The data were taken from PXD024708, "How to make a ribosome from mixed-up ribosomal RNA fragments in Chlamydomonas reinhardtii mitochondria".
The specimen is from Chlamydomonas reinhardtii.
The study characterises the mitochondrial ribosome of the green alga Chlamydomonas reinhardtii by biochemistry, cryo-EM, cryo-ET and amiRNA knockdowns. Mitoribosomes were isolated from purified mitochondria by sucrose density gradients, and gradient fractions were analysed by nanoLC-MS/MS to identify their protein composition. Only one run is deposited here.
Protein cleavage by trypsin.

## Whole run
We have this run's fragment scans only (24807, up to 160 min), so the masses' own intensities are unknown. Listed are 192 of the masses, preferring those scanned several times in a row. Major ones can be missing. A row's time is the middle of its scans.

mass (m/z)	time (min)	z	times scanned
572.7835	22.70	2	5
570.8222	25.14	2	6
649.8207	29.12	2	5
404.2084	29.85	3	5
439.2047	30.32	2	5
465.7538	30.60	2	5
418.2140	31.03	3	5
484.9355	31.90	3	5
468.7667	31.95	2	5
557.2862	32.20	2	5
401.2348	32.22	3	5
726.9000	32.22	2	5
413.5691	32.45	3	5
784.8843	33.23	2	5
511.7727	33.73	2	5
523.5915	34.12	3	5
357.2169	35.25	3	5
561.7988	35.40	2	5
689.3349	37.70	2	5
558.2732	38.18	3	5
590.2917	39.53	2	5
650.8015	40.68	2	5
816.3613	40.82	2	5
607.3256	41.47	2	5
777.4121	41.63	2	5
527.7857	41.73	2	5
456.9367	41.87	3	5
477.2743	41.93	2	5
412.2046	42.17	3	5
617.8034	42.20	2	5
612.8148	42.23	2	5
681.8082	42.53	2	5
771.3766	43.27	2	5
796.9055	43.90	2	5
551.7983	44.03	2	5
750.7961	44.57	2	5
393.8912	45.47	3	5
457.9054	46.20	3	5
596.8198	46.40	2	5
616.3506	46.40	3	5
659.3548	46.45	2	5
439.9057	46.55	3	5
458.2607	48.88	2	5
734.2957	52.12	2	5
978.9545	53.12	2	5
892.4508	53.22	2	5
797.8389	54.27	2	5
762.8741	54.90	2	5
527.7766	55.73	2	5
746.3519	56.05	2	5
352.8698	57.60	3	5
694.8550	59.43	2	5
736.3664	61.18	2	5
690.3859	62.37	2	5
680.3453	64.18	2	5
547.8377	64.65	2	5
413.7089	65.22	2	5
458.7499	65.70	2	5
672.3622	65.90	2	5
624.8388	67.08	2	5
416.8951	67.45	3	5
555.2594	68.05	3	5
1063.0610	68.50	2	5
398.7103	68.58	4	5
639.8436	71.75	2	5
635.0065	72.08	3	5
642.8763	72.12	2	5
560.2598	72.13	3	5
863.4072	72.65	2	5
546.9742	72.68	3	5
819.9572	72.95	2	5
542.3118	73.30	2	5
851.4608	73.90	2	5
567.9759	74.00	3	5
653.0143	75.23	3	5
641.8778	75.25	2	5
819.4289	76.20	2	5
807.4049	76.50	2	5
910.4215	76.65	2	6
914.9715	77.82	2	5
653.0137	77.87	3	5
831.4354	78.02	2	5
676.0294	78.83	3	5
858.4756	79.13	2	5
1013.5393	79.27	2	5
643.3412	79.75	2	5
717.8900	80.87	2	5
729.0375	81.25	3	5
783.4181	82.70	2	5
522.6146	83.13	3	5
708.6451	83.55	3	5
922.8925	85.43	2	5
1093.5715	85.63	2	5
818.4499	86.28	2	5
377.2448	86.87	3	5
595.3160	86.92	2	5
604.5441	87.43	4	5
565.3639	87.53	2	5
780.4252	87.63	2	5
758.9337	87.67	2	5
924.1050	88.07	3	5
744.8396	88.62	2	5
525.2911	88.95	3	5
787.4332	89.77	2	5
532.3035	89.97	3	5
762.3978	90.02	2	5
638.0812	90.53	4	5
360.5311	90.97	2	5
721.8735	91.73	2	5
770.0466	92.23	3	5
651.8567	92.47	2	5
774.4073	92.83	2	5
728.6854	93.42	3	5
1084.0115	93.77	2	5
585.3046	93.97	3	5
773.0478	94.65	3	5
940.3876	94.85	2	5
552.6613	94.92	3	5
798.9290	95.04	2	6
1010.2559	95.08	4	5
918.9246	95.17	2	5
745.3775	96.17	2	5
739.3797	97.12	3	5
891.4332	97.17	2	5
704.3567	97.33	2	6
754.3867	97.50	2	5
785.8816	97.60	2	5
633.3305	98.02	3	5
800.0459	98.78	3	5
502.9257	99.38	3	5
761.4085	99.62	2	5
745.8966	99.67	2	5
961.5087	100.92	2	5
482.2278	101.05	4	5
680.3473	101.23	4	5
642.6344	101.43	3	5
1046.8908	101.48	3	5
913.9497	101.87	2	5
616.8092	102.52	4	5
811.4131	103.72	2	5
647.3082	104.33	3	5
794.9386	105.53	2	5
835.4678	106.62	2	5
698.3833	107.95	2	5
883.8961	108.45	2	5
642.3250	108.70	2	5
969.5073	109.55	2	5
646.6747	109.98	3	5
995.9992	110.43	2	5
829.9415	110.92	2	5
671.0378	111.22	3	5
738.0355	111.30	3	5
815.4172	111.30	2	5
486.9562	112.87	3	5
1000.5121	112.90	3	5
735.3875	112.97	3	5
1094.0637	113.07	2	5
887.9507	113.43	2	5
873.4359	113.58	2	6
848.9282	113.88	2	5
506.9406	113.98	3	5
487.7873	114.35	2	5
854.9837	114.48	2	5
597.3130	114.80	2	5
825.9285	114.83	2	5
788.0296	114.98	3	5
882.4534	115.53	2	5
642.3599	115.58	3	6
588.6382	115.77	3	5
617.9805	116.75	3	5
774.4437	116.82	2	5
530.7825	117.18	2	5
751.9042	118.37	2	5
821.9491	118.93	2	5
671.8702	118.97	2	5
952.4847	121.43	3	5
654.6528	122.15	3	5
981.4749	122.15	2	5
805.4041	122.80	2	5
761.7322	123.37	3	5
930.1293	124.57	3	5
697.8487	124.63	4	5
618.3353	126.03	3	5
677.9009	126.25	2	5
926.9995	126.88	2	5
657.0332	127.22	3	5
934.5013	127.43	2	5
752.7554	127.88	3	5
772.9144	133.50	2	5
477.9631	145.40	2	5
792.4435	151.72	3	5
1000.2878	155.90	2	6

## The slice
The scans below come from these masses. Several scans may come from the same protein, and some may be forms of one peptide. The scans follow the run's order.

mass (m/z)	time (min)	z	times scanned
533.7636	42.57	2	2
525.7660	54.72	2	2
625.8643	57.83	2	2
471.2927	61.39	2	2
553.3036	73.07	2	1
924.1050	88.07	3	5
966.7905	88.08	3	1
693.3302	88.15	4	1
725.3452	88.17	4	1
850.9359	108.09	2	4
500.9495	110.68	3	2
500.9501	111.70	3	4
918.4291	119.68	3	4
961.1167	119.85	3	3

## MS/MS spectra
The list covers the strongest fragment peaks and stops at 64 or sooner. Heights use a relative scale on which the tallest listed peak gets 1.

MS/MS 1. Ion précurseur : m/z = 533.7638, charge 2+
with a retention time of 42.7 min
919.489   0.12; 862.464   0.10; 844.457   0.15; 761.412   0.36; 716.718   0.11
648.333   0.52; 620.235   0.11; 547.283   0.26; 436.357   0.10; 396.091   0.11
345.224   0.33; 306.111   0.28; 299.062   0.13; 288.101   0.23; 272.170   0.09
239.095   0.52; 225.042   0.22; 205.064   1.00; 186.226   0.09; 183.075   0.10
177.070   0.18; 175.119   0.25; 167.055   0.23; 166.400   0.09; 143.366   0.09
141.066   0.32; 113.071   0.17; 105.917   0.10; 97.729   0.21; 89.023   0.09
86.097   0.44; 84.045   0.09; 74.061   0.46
Candidates, best first: {"M(+15.99)GTLTSDVAR": 0.99}
Peak annotations: 175.12 = y(1); 345.22 = y(3); 547.28 = y(5); 648.33 = y(6); 761.41 = y(7); 862.46 = y(8); 919.49 = y(9); 205.06 = b(2); 306.11 = b(3); 844.46 = y(8)-H2O; 141.07 = b(2)-CH4SO; 288.10 = b(3)-H2O; 177.07 = a(2); 74.06 = imm. T; 86.10 = imm. L/I

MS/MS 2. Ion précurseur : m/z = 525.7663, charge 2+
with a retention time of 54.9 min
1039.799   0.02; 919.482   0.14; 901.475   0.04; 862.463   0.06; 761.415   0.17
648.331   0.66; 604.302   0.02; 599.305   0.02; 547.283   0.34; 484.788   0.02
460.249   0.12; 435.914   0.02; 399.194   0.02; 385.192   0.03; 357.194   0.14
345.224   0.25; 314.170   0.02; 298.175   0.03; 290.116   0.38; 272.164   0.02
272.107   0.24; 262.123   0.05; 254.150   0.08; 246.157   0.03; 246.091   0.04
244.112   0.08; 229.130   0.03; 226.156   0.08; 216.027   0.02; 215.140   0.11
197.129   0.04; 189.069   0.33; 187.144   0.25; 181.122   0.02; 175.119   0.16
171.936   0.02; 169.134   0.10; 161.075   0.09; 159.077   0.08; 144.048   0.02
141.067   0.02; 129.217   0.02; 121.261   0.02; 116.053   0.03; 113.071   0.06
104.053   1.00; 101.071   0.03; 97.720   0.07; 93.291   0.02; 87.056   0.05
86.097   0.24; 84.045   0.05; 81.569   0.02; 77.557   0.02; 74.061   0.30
Relative to scan 1, the neutral mass is about 15.99 Da lighter. Recurring here: scan 1's y(1), y(3), y(5), y(6), y(7), y(8) and y(9). Moved by the same mass: scan 1's b(2) to 189.07, b(3) to 290.12.
Candidates, best first: {"MGTLTSDVAR": 0.99}
Peak annotations: 175.12 = y(1); 246.16 = y(2); 345.22 = y(3); 460.25 = y(4); 547.28 = y(5); 648.33 = y(6); 761.42 = y(7); 862.46 = y(8); 919.48 = y(9); 189.07 = b(2); 290.12 = b(3); 229.13 = y(2)-NH3; 901.48 = y(9)-H2O; 272.11 = b(3)-H2O; 385.19 = b(4)-H2O; 161.08 = a(2); 262.12 = a(3); 141.07 = internal-GT-H2O; 159.08 = internal-GT; 187.14 = internal-TL-CO; 197.13 = internal-TL-H2O; 215.14 = internal-TL; 74.06 = imm. T; 86.10 = imm. L/I; 104.05 = imm. M

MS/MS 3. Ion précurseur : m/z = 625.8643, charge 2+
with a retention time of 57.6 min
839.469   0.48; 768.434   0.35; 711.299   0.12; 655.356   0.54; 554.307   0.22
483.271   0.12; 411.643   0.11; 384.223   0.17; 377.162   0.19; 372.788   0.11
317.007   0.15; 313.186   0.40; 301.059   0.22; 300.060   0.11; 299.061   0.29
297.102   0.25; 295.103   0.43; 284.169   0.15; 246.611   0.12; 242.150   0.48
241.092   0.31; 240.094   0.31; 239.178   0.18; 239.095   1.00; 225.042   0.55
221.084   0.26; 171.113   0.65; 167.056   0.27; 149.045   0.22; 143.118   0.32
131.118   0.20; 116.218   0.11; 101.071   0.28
Candidates, best first: {"VALQALTAAQHK": 0.99}
Peak annotations: 284.17 = y(2); 483.27 = y(4); 554.31 = y(5); 655.36 = y(6); 768.43 = y(7); 839.47 = y(8); 171.11 = b(2); 143.12 = a(2); 313.19 = internal-ALQ; 384.22 = internal-ALQA; 101.07 = imm. Q

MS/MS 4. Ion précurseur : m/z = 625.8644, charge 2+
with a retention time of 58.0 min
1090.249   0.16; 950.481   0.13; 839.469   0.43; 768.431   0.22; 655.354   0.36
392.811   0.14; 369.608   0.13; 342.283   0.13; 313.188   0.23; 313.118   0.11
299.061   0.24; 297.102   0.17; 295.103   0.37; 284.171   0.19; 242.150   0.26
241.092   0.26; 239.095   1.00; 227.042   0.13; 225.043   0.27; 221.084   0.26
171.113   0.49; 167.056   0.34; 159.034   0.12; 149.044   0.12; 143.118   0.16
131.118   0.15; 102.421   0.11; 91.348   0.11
The same precursor as scan 3 and at about the same time. Recurring here: that scan's b(2), y(2), y(6), y(7) and y(8).
Candidates, best first: {"VALQALTAAQHK": 0.90}
Peak annotations: 284.17 = y(2); 655.35 = y(6); 768.43 = y(7); 839.47 = y(8); 171.11 = b(2); 143.12 = a(2); 313.19 = internal-ALQ

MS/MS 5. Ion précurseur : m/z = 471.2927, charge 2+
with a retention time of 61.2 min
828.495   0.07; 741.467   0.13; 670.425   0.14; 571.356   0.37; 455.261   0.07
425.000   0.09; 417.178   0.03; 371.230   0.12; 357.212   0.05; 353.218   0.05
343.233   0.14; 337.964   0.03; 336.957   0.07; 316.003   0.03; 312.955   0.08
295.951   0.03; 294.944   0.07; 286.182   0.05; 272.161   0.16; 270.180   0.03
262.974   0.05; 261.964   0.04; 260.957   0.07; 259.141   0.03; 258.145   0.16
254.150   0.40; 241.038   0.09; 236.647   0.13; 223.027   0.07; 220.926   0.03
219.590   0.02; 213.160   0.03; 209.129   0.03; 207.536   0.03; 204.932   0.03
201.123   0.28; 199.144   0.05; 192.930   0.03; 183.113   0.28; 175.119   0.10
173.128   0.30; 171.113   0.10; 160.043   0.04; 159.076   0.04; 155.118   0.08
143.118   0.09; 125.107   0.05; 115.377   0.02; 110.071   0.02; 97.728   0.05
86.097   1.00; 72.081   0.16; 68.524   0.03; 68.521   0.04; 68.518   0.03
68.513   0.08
Candidates, best first: {"LSAVVPVTR": 0.99}
Peak annotations: 175.12 = y(1); 236.65 = y(4)++; 571.36 = y(5); 286.18 = y(5)++; 670.43 = y(6); 741.47 = y(7); 828.50 = y(8); 201.12 = b(2); 272.16 = b(3); 371.23 = b(4); 259.14 = y(2)-NH3; 455.26 = y(4)-NH3; 183.11 = b(2)-H2O; 254.15 = b(3)-H2O; 353.22 = b(4)-H2O; 173.13 = a(2); 343.23 = a(4); 143.12 = internal-AV-CO; 159.08 = internal-SA; 171.11 = internal-AV; 199.14 = internal-VV; 258.15 = internal-SAV; 270.18 = internal-AVV; 357.21 = internal-SAVV; 72.08 = imm. V; 86.10 = imm. L/I

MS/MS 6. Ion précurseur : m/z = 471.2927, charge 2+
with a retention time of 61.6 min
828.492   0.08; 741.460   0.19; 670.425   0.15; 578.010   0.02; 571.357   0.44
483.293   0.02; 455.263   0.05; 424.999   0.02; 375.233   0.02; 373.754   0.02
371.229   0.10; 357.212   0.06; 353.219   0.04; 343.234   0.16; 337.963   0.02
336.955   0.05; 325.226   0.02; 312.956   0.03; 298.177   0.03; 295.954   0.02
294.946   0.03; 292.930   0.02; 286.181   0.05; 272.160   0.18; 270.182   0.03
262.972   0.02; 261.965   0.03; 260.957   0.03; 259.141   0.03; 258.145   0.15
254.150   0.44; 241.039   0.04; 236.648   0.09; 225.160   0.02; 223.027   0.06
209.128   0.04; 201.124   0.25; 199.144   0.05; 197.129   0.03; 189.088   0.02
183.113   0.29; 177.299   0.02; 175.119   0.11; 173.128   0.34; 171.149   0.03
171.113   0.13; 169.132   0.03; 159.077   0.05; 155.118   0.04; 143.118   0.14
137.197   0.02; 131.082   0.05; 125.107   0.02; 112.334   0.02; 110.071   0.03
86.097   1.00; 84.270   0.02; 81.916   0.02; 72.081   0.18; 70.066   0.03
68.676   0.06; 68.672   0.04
The same precursor as scan 5 and at about the same time. The peaks in common include that scan's b(4), y(1), y(4)++, y(5), y(5)++, y(6), y(7) and y(8).
Candidates, best first: {"LSAVVPVTR": 0.99}
Peak annotations: 175.12 = y(1); 375.23 = y(3); 236.65 = y(4)++; 571.36 = y(5); 286.18 = y(5)++; 670.43 = y(6); 741.46 = y(7); 828.49 = y(8); 201.12 = b(2); 272.16 = b(3); 371.23 = b(4); 259.14 = y(2)-NH3; 455.26 = y(4)-NH3; 183.11 = b(2)-H2O; 254.15 = b(3)-H2O; 353.22 = b(4)-H2O; 173.13 = a(2); 343.23 = a(4); 131.08 = internal-SA-CO; 143.12 = internal-AV-CO; 159.08 = internal-SA; 169.13 = internal-VP-CO; 171.11 = internal-AV; 171.15 = internal-VV-CO; 197.13 = internal-VP; 199.14 = internal-VV; 258.15 = internal-SAV; 270.18 = internal-AVV; 298.18 = internal-PVT; 357.21 = internal-SAVV; 70.07 = imm. P; 72.08 = imm. V; 86.10 = imm. L/I

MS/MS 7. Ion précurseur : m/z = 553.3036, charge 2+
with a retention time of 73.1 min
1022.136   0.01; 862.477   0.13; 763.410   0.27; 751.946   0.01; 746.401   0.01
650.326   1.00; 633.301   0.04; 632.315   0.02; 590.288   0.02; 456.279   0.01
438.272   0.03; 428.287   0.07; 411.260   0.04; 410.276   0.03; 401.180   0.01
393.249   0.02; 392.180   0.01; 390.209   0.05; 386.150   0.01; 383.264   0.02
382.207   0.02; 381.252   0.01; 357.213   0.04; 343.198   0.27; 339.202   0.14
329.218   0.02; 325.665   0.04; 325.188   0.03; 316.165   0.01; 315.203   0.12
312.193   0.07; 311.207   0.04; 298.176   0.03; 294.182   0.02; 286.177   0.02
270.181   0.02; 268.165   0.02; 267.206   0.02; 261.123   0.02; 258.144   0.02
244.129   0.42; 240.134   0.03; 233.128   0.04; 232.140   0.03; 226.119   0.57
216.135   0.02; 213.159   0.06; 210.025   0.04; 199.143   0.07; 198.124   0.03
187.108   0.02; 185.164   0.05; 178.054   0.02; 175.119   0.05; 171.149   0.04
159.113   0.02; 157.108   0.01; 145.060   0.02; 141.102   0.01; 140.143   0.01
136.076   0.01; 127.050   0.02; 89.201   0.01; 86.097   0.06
Candidates, best first: {"GSVVLPYGTGR": 0.99}
Peak annotations: 175.12 = y(1); 232.14 = y(2); 390.21 = y(4); 650.33 = y(6); 325.67 = y(6)++; 763.41 = y(7); 382.21 = y(7)++; 862.48 = y(8); 145.06 = b(2); 244.13 = b(3); 343.20 = b(4); 456.28 = b(5); 157.11 = y(1)-H2O; 316.17 = y(3)-NH3; 632.32 = y(6)-H2O; 633.30 = y(6)-NH3; 127.05 = b(2)-H2O; 226.12 = b(3)-H2O; 325.19 = b(4)-H2O; 438.27 = b(5)-H2O; 216.14 = a(3); 315.20 = a(4); 428.29 = a(5); 159.11 = internal-SV-CO; 171.15 = internal-VV-CO; 185.16 = internal-VL-CO; 187.11 = internal-SV; 199.14 = internal-VV; 213.16 = internal-VL; 233.13 = internal-PY-CO; 261.12 = internal-PY; 268.17 = internal-SVV-H2O; 286.18 = internal-SVV; 86.10 = imm. L/I; 136.08 = imm. Y

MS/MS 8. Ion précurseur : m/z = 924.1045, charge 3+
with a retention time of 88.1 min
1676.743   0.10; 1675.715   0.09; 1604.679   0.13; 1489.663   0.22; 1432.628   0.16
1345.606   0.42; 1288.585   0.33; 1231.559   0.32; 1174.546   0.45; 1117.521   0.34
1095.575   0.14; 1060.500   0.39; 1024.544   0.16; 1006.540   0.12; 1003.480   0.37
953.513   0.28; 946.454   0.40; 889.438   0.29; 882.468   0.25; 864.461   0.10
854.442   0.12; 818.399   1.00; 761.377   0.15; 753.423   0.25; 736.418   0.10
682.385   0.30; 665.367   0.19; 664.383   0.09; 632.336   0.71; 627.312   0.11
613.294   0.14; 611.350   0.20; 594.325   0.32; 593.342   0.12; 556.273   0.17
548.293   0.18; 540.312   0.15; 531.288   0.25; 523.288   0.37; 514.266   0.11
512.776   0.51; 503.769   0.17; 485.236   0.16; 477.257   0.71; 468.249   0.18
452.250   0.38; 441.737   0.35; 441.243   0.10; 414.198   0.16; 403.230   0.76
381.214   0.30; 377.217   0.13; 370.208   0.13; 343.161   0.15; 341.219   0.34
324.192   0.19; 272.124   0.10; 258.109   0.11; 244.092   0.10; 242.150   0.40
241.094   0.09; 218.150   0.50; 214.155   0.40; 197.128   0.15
Candidates, best first: {"QLVGAAAAAEAAAADGSGGGGGGGGAGETQGQAK": 0.99}
Peak annotations: 218.15 = y(2); 403.23 = y(4); 531.29 = y(5); 632.34 = y(6); 761.38 = y(7); 818.40 = y(8); 889.44 = y(9); 946.45 = y(10); 1003.48 = y(11); 1060.50 = y(12); 1117.52 = y(13); 1174.55 = y(14); 1231.56 = y(15); 1288.59 = y(16); 1345.61 = y(17); 1432.63 = y(18); 1489.66 = y(19); 1604.68 = y(20); 1675.72 = y(21); 242.15 = b(2); 341.22 = b(3); 540.31 = b(6); 611.35 = b(7); 682.39 = b(8); 753.42 = b(9); 882.47 = b(10); 953.51 = b(11); 1024.54 = b(12); 1095.58 = b(13); 514.27 = y(5)-NH3; 324.19 = b(3)-NH3; 381.21 = b(4)-NH3; 452.25 = b(5)-NH3; 523.29 = b(6)-NH3; 593.34 = b(7)-H2O; 594.33 = b(7)-NH3; 664.38 = b(8)-H2O; 665.37 = b(8)-NH3; 864.46 = b(10)-H2O; 1006.54 = b(12)-H2O; 214.16 = a(2); 244.09 = internal-ADG; 258.11 = internal-AAD; 272.12 = internal-AAE; 343.16 = internal-AAAE

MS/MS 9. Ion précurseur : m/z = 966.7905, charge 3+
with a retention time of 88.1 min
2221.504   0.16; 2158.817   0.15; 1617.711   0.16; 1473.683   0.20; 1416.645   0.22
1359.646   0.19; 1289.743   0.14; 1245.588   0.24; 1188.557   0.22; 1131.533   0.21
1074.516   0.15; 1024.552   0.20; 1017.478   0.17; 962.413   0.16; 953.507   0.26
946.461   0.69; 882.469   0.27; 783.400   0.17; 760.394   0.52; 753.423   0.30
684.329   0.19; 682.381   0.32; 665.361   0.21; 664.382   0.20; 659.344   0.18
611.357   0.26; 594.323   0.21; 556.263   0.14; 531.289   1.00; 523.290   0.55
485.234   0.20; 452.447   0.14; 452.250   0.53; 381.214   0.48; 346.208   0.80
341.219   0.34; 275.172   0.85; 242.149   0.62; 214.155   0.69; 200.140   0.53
Compared with scan 8, this peptide measures about 128.06 Da heavier. Recurring here: scan 8's b(2), b(3), b(7), b(8), b(9), b(10), b(11) and b(12). Shifted by that mass: scan 8's y(2) to 346.21 (y(3) here), y(4) to 531.29 (y(5) here), y(5) to 659.34 (y(6) here), y(6) to 760.39 (y(7) here), y(8) to 946.46 (y(9) here).
Candidates, best first: {"QLVGAAAAAEAAAADGSGGGGGGGGAGETQGQAKQ": 0.99}
Peak annotations: 275.17 = y(2); 346.21 = y(3); 531.29 = y(5); 659.34 = y(6); 760.39 = y(7); 946.46 = y(9); 1074.52 = y(11); 1131.53 = y(12); 1188.56 = y(13); 1245.59 = y(14); 1359.65 = y(16); 1416.65 = y(17); 1473.68 = y(18); 1617.71 = y(20); 242.15 = b(2); 341.22 = b(3); 611.36 = b(7); 682.38 = b(8); 753.42 = b(9); 882.47 = b(10); 953.51 = b(11); 1024.55 = b(12); 381.21 = b(4)-NH3; 452.25 = b(5)-NH3; 523.29 = b(6)-NH3; 594.32 = b(7)-NH3; 664.38 = b(8)-H2O; 665.36 = b(8)-NH3; 214.16 = a(2); 200.14 = internal-AK

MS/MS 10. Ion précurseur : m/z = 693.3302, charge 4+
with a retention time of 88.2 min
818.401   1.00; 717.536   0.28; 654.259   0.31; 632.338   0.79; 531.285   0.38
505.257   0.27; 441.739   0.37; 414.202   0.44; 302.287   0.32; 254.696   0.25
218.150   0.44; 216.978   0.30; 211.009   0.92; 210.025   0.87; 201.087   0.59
The same neutral mass as scan 8, at another charge and at about the same time. Recurring here: scan 8's y(2), y(5), y(6) and y(8).
Candidates, best first: {"QLVGAAAAAEAAAADGSGGGGGGGGAGETQGQAK": 0.60}
Peak annotations: 218.15 = y(2); 531.29 = y(5); 632.34 = y(6); 818.40 = y(8)

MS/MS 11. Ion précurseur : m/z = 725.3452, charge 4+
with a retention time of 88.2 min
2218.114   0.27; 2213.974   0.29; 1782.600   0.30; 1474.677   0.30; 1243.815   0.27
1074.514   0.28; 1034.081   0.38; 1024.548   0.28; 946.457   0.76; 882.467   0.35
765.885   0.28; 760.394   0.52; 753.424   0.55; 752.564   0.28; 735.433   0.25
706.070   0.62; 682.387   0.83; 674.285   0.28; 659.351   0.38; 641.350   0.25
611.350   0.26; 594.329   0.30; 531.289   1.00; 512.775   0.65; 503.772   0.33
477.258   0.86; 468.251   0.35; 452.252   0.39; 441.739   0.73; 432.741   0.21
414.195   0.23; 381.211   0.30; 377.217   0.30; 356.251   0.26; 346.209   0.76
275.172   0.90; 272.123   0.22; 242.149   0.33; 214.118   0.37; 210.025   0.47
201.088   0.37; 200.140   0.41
Same neutral mass as scan 9, at another charge and at about the same time. Recurring here: that scan's b(12), y(2), y(3), y(5), y(6), y(7), y(9) and y(11).
Candidates, best first: {"QLVGAAAAAEAAAADGSGGGGGGGGAGETQGQAKQ": 0.90}
Peak annotations: 275.17 = y(2); 346.21 = y(3); 531.29 = y(5); 659.35 = y(6); 760.39 = y(7); 946.46 = y(9); 1074.51 = y(11); 242.15 = b(2); 611.35 = b(7); 682.39 = b(8); 753.42 = b(9); 882.47 = b(10); 1024.55 = b(12); 381.21 = b(4)-NH3; 452.25 = b(5)-NH3; 594.33 = b(7)-NH3; 200.14 = internal-AK; 201.09 = internal-AE; 214.12 = internal-AAA; 272.12 = internal-AAE

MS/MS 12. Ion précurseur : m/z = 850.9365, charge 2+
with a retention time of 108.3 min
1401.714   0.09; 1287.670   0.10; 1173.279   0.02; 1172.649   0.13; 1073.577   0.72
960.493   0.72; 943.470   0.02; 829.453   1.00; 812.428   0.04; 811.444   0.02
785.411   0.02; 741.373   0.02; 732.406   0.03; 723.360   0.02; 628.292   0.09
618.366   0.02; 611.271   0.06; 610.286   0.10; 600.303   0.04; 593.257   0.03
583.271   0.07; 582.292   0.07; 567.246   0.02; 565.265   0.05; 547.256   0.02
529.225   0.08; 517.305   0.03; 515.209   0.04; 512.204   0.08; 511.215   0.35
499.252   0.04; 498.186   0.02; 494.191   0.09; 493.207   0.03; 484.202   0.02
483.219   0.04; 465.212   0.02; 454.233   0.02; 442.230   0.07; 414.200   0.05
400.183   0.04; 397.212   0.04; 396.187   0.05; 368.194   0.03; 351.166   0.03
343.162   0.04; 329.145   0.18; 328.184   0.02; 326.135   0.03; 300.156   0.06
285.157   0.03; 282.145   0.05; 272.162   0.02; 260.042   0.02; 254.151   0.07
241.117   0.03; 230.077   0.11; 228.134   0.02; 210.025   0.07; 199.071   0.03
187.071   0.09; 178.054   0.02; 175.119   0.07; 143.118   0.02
Candidates, best first: {"EGINDVIMPNTTQLR": 0.99}
Peak annotations: 175.12 = y(1); 517.31 = y(4); 618.37 = y(5); 732.41 = y(6); 829.45 = y(7); 960.49 = y(8); 1073.58 = y(9); 1172.65 = y(10); 1287.67 = y(11); 1401.71 = y(12); 187.07 = b(2); 300.16 = b(3); 414.20 = b(4); 529.23 = b(5); 628.29 = b(6); 741.37 = b(7); 811.44 = y(7)-H2O; 812.43 = y(7)-NH3; 943.47 = y(8)-NH3; 282.15 = b(3)-H2O; 396.19 = b(4)-H2O; 511.22 = b(5)-H2O; 512.20 = b(5)-NH3; 610.29 = b(6)-H2O; 611.27 = b(6)-NH3; 723.36 = b(7)-H2O; 272.16 = a(3); 600.30 = a(6); 228.13 = internal-IN; 230.08 = internal-ND; 285.16 = internal-GIN; 328.18 = internal-DVI; 329.15 = internal-NDV; 343.16 = internal-IND; 400.18 = internal-GIND; 442.23 = internal-INDV

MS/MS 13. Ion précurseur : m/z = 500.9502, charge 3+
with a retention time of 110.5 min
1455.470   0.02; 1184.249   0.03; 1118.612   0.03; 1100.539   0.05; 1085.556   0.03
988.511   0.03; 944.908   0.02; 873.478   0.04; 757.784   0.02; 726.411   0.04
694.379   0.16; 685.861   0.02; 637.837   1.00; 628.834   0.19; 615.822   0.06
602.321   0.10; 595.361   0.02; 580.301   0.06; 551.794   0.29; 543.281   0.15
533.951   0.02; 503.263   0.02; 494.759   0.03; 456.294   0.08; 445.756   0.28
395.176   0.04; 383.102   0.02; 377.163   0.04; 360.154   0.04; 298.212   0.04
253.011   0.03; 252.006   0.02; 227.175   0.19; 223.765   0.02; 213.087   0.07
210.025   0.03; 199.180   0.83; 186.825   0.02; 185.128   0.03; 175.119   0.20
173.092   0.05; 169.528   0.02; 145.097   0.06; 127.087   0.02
Candidates, best first: {"LIATPDFMRPLAR": 0.99}
Peak annotations: 175.12 = y(1); 456.29 = y(4); 445.76 = y(7)++; 551.79 = y(9)++; 602.32 = y(10)++; 637.84 = y(11)++; 694.38 = y(12)++; 227.18 = b(2); 298.21 = b(3); 595.36 = y(5)-NH3; 726.41 = y(6)-NH3; 873.48 = y(7)-NH3; 988.51 = y(8)-NH3; 494.76 = y(8)-NH3++; 1085.56 = y(9)-NH3; 543.28 = y(9)-NH3++; 628.83 = y(11)-H2O++; 685.86 = y(12)-NH3++; 199.18 = a(2); 145.10 = internal-AT-CO; 173.09 = internal-AT; 185.13 = internal-IA; 213.09 = internal-PD; 360.15 = internal-PDF

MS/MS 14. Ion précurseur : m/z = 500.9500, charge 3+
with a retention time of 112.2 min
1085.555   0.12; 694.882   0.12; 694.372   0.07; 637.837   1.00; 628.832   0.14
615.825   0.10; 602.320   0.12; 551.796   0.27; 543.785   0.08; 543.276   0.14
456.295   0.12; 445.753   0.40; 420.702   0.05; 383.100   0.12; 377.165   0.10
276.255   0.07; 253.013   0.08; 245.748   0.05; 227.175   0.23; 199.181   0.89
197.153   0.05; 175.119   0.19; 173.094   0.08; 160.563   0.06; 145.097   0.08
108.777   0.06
The same precursor as scan 13, but 2 min later. The peaks in common include that scan's b(2), y(1), y(4), y(7)++, y(9)++, y(10)++, y(11)++ and y(12)++.
Candidates, best first: {"LIATPDFMRPLAR": 0.99}
Peak annotations: 175.12 = y(1); 456.30 = y(4); 445.75 = y(7)++; 551.80 = y(9)++; 602.32 = y(10)++; 637.84 = y(11)++; 694.37 = y(12)++; 227.18 = b(2); 1085.56 = y(9)-NH3; 543.28 = y(9)-NH3++; 628.83 = y(11)-H2O++; 199.18 = a(2)

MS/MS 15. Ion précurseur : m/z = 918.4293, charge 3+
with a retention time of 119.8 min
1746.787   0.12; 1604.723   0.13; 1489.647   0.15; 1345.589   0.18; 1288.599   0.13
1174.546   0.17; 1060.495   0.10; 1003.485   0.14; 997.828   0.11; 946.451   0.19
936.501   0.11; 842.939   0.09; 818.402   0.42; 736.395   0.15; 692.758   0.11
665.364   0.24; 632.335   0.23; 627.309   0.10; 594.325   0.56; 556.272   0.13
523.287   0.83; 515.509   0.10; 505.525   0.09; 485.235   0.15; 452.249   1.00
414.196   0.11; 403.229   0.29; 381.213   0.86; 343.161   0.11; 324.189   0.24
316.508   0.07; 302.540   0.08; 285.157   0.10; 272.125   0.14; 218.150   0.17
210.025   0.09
Against scan 8, this peptide measures about 17.03 Da lighter. The peaks in common include that scan's y(8), y(10), y(11), y(12), y(14), y(16), y(17) and y(19). Moved by the same mass: that scan's b(3) to 324.19, b(6) to 523.29, b(7) to 594.33, b(8) to 665.36, b(9) to 736.40.
Candidates, best first: {"(-17.03)-QLVGAAAAAEAAAADGSGGGGGGGGAGETQGQAK": 0.99}
Peak annotations: 218.15 = y(2); 403.23 = y(4); 632.34 = y(6); 818.40 = y(8); 946.45 = y(10); 1003.49 = y(11); 1060.50 = y(12); 1174.55 = y(14); 1288.60 = y(16); 1345.59 = y(17); 1489.65 = y(19); 1746.79 = y(22); 324.19 = b(3); 381.21 = b(4); 452.25 = b(5); 523.29 = b(6); 594.33 = b(7); 665.36 = b(8); 736.40 = b(9); 272.13 = internal-AAE; 285.16 = internal-AAAA; 343.16 = internal-AAAE

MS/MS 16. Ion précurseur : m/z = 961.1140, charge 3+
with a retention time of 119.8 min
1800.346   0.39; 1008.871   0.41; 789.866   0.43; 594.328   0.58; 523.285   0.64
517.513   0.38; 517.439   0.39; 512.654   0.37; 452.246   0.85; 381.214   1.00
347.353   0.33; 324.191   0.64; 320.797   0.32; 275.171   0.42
Compared with scan 9, this peptide measures about 17.03 Da lighter. The peaks in common include that scan's y(2). Moved by the same mass: that scan's b(3) to 324.19, b(7) to 594.33.
Candidates, best first: {"(-17.03)-QLVGAAAAAEAAAADGSGGGGGGGGAGETQGQAKQ": 0.60}
Peak annotations: 275.17 = y(2); 324.19 = b(3); 381.21 = b(4); 452.25 = b(5); 523.29 = b(6); 594.33 = b(7)

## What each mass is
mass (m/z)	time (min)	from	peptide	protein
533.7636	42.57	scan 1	M(+15.99)GTLTSDVAR	CL1 (A0A2K3DNS9)
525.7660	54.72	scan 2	MGTLTSDVAR	CL1 (A0A2K3DNS9)
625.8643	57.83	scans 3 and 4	VALQALTAAQHK	Uncharacterized protein (A0A2K3DP67)
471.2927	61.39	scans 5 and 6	LSAVVPVTR	Uncharacterized protein (A0A2K3DP67)
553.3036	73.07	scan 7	GSVVLPYGTGR	CL1 (A0A2K3DNS9)
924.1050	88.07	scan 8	QLVGAAAAAEAAAADGSGGGGGGGGAGETQGQAK	CL1 (A0A2K3DNS9)
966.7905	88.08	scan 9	QLVGAAAAAEAAAADGSGGGGGGGGAGETQGQAKQ	CL1 (A0A2K3DNS9)
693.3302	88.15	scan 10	QLVGAAAAAEAAAADGSGGGGGGGGAGETQGQAK (uncertain)	CL1 (A0A2K3DNS9), if the peptide is right
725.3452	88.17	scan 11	QLVGAAAAAEAAAADGSGGGGGGGGAGETQGQAKQ	CL1 (A0A2K3DNS9)
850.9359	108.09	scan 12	EGINDVIMPNTTQLR	Uncharacterized protein (A0A2K3DP67)
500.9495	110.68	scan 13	LIATPDFMRPLAR	CL1 (A0A2K3DNS9)
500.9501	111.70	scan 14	LIATPDFMRPLAR	CL1 (A0A2K3DNS9)
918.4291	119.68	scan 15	(-17.03)-QLVGAAAAAEAAAADGSGGGGGGGGAGETQGQAK	CL1 (A0A2K3DNS9)
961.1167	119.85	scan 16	(-17.03)-QLVGAAAAAEAAAADGSGGGGGGGGAGETQGQAKQ (uncertain)	CL1 (A0A2K3DNS9), if the peptide is right

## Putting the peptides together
- Scans 1, 2, 7, 8, 9, 11, 13, 14 and 15: 5 peptides of CL1 (CHLRE_06g278090v5, A0A2K3DNS9). These scans cover residues 153-163, 209-221, 237-246 and 365-399 of its 399 residues. Scans 10 and 16 may belong here too.
- Scans 3, 4, 5, 6 and 12: 3 peptides of Uncharacterized protein (CHLRE_06g278224v5, A0A2K3DP67). These scans cover residues 149-163, 203-211 and 248-259 of its 270 residues.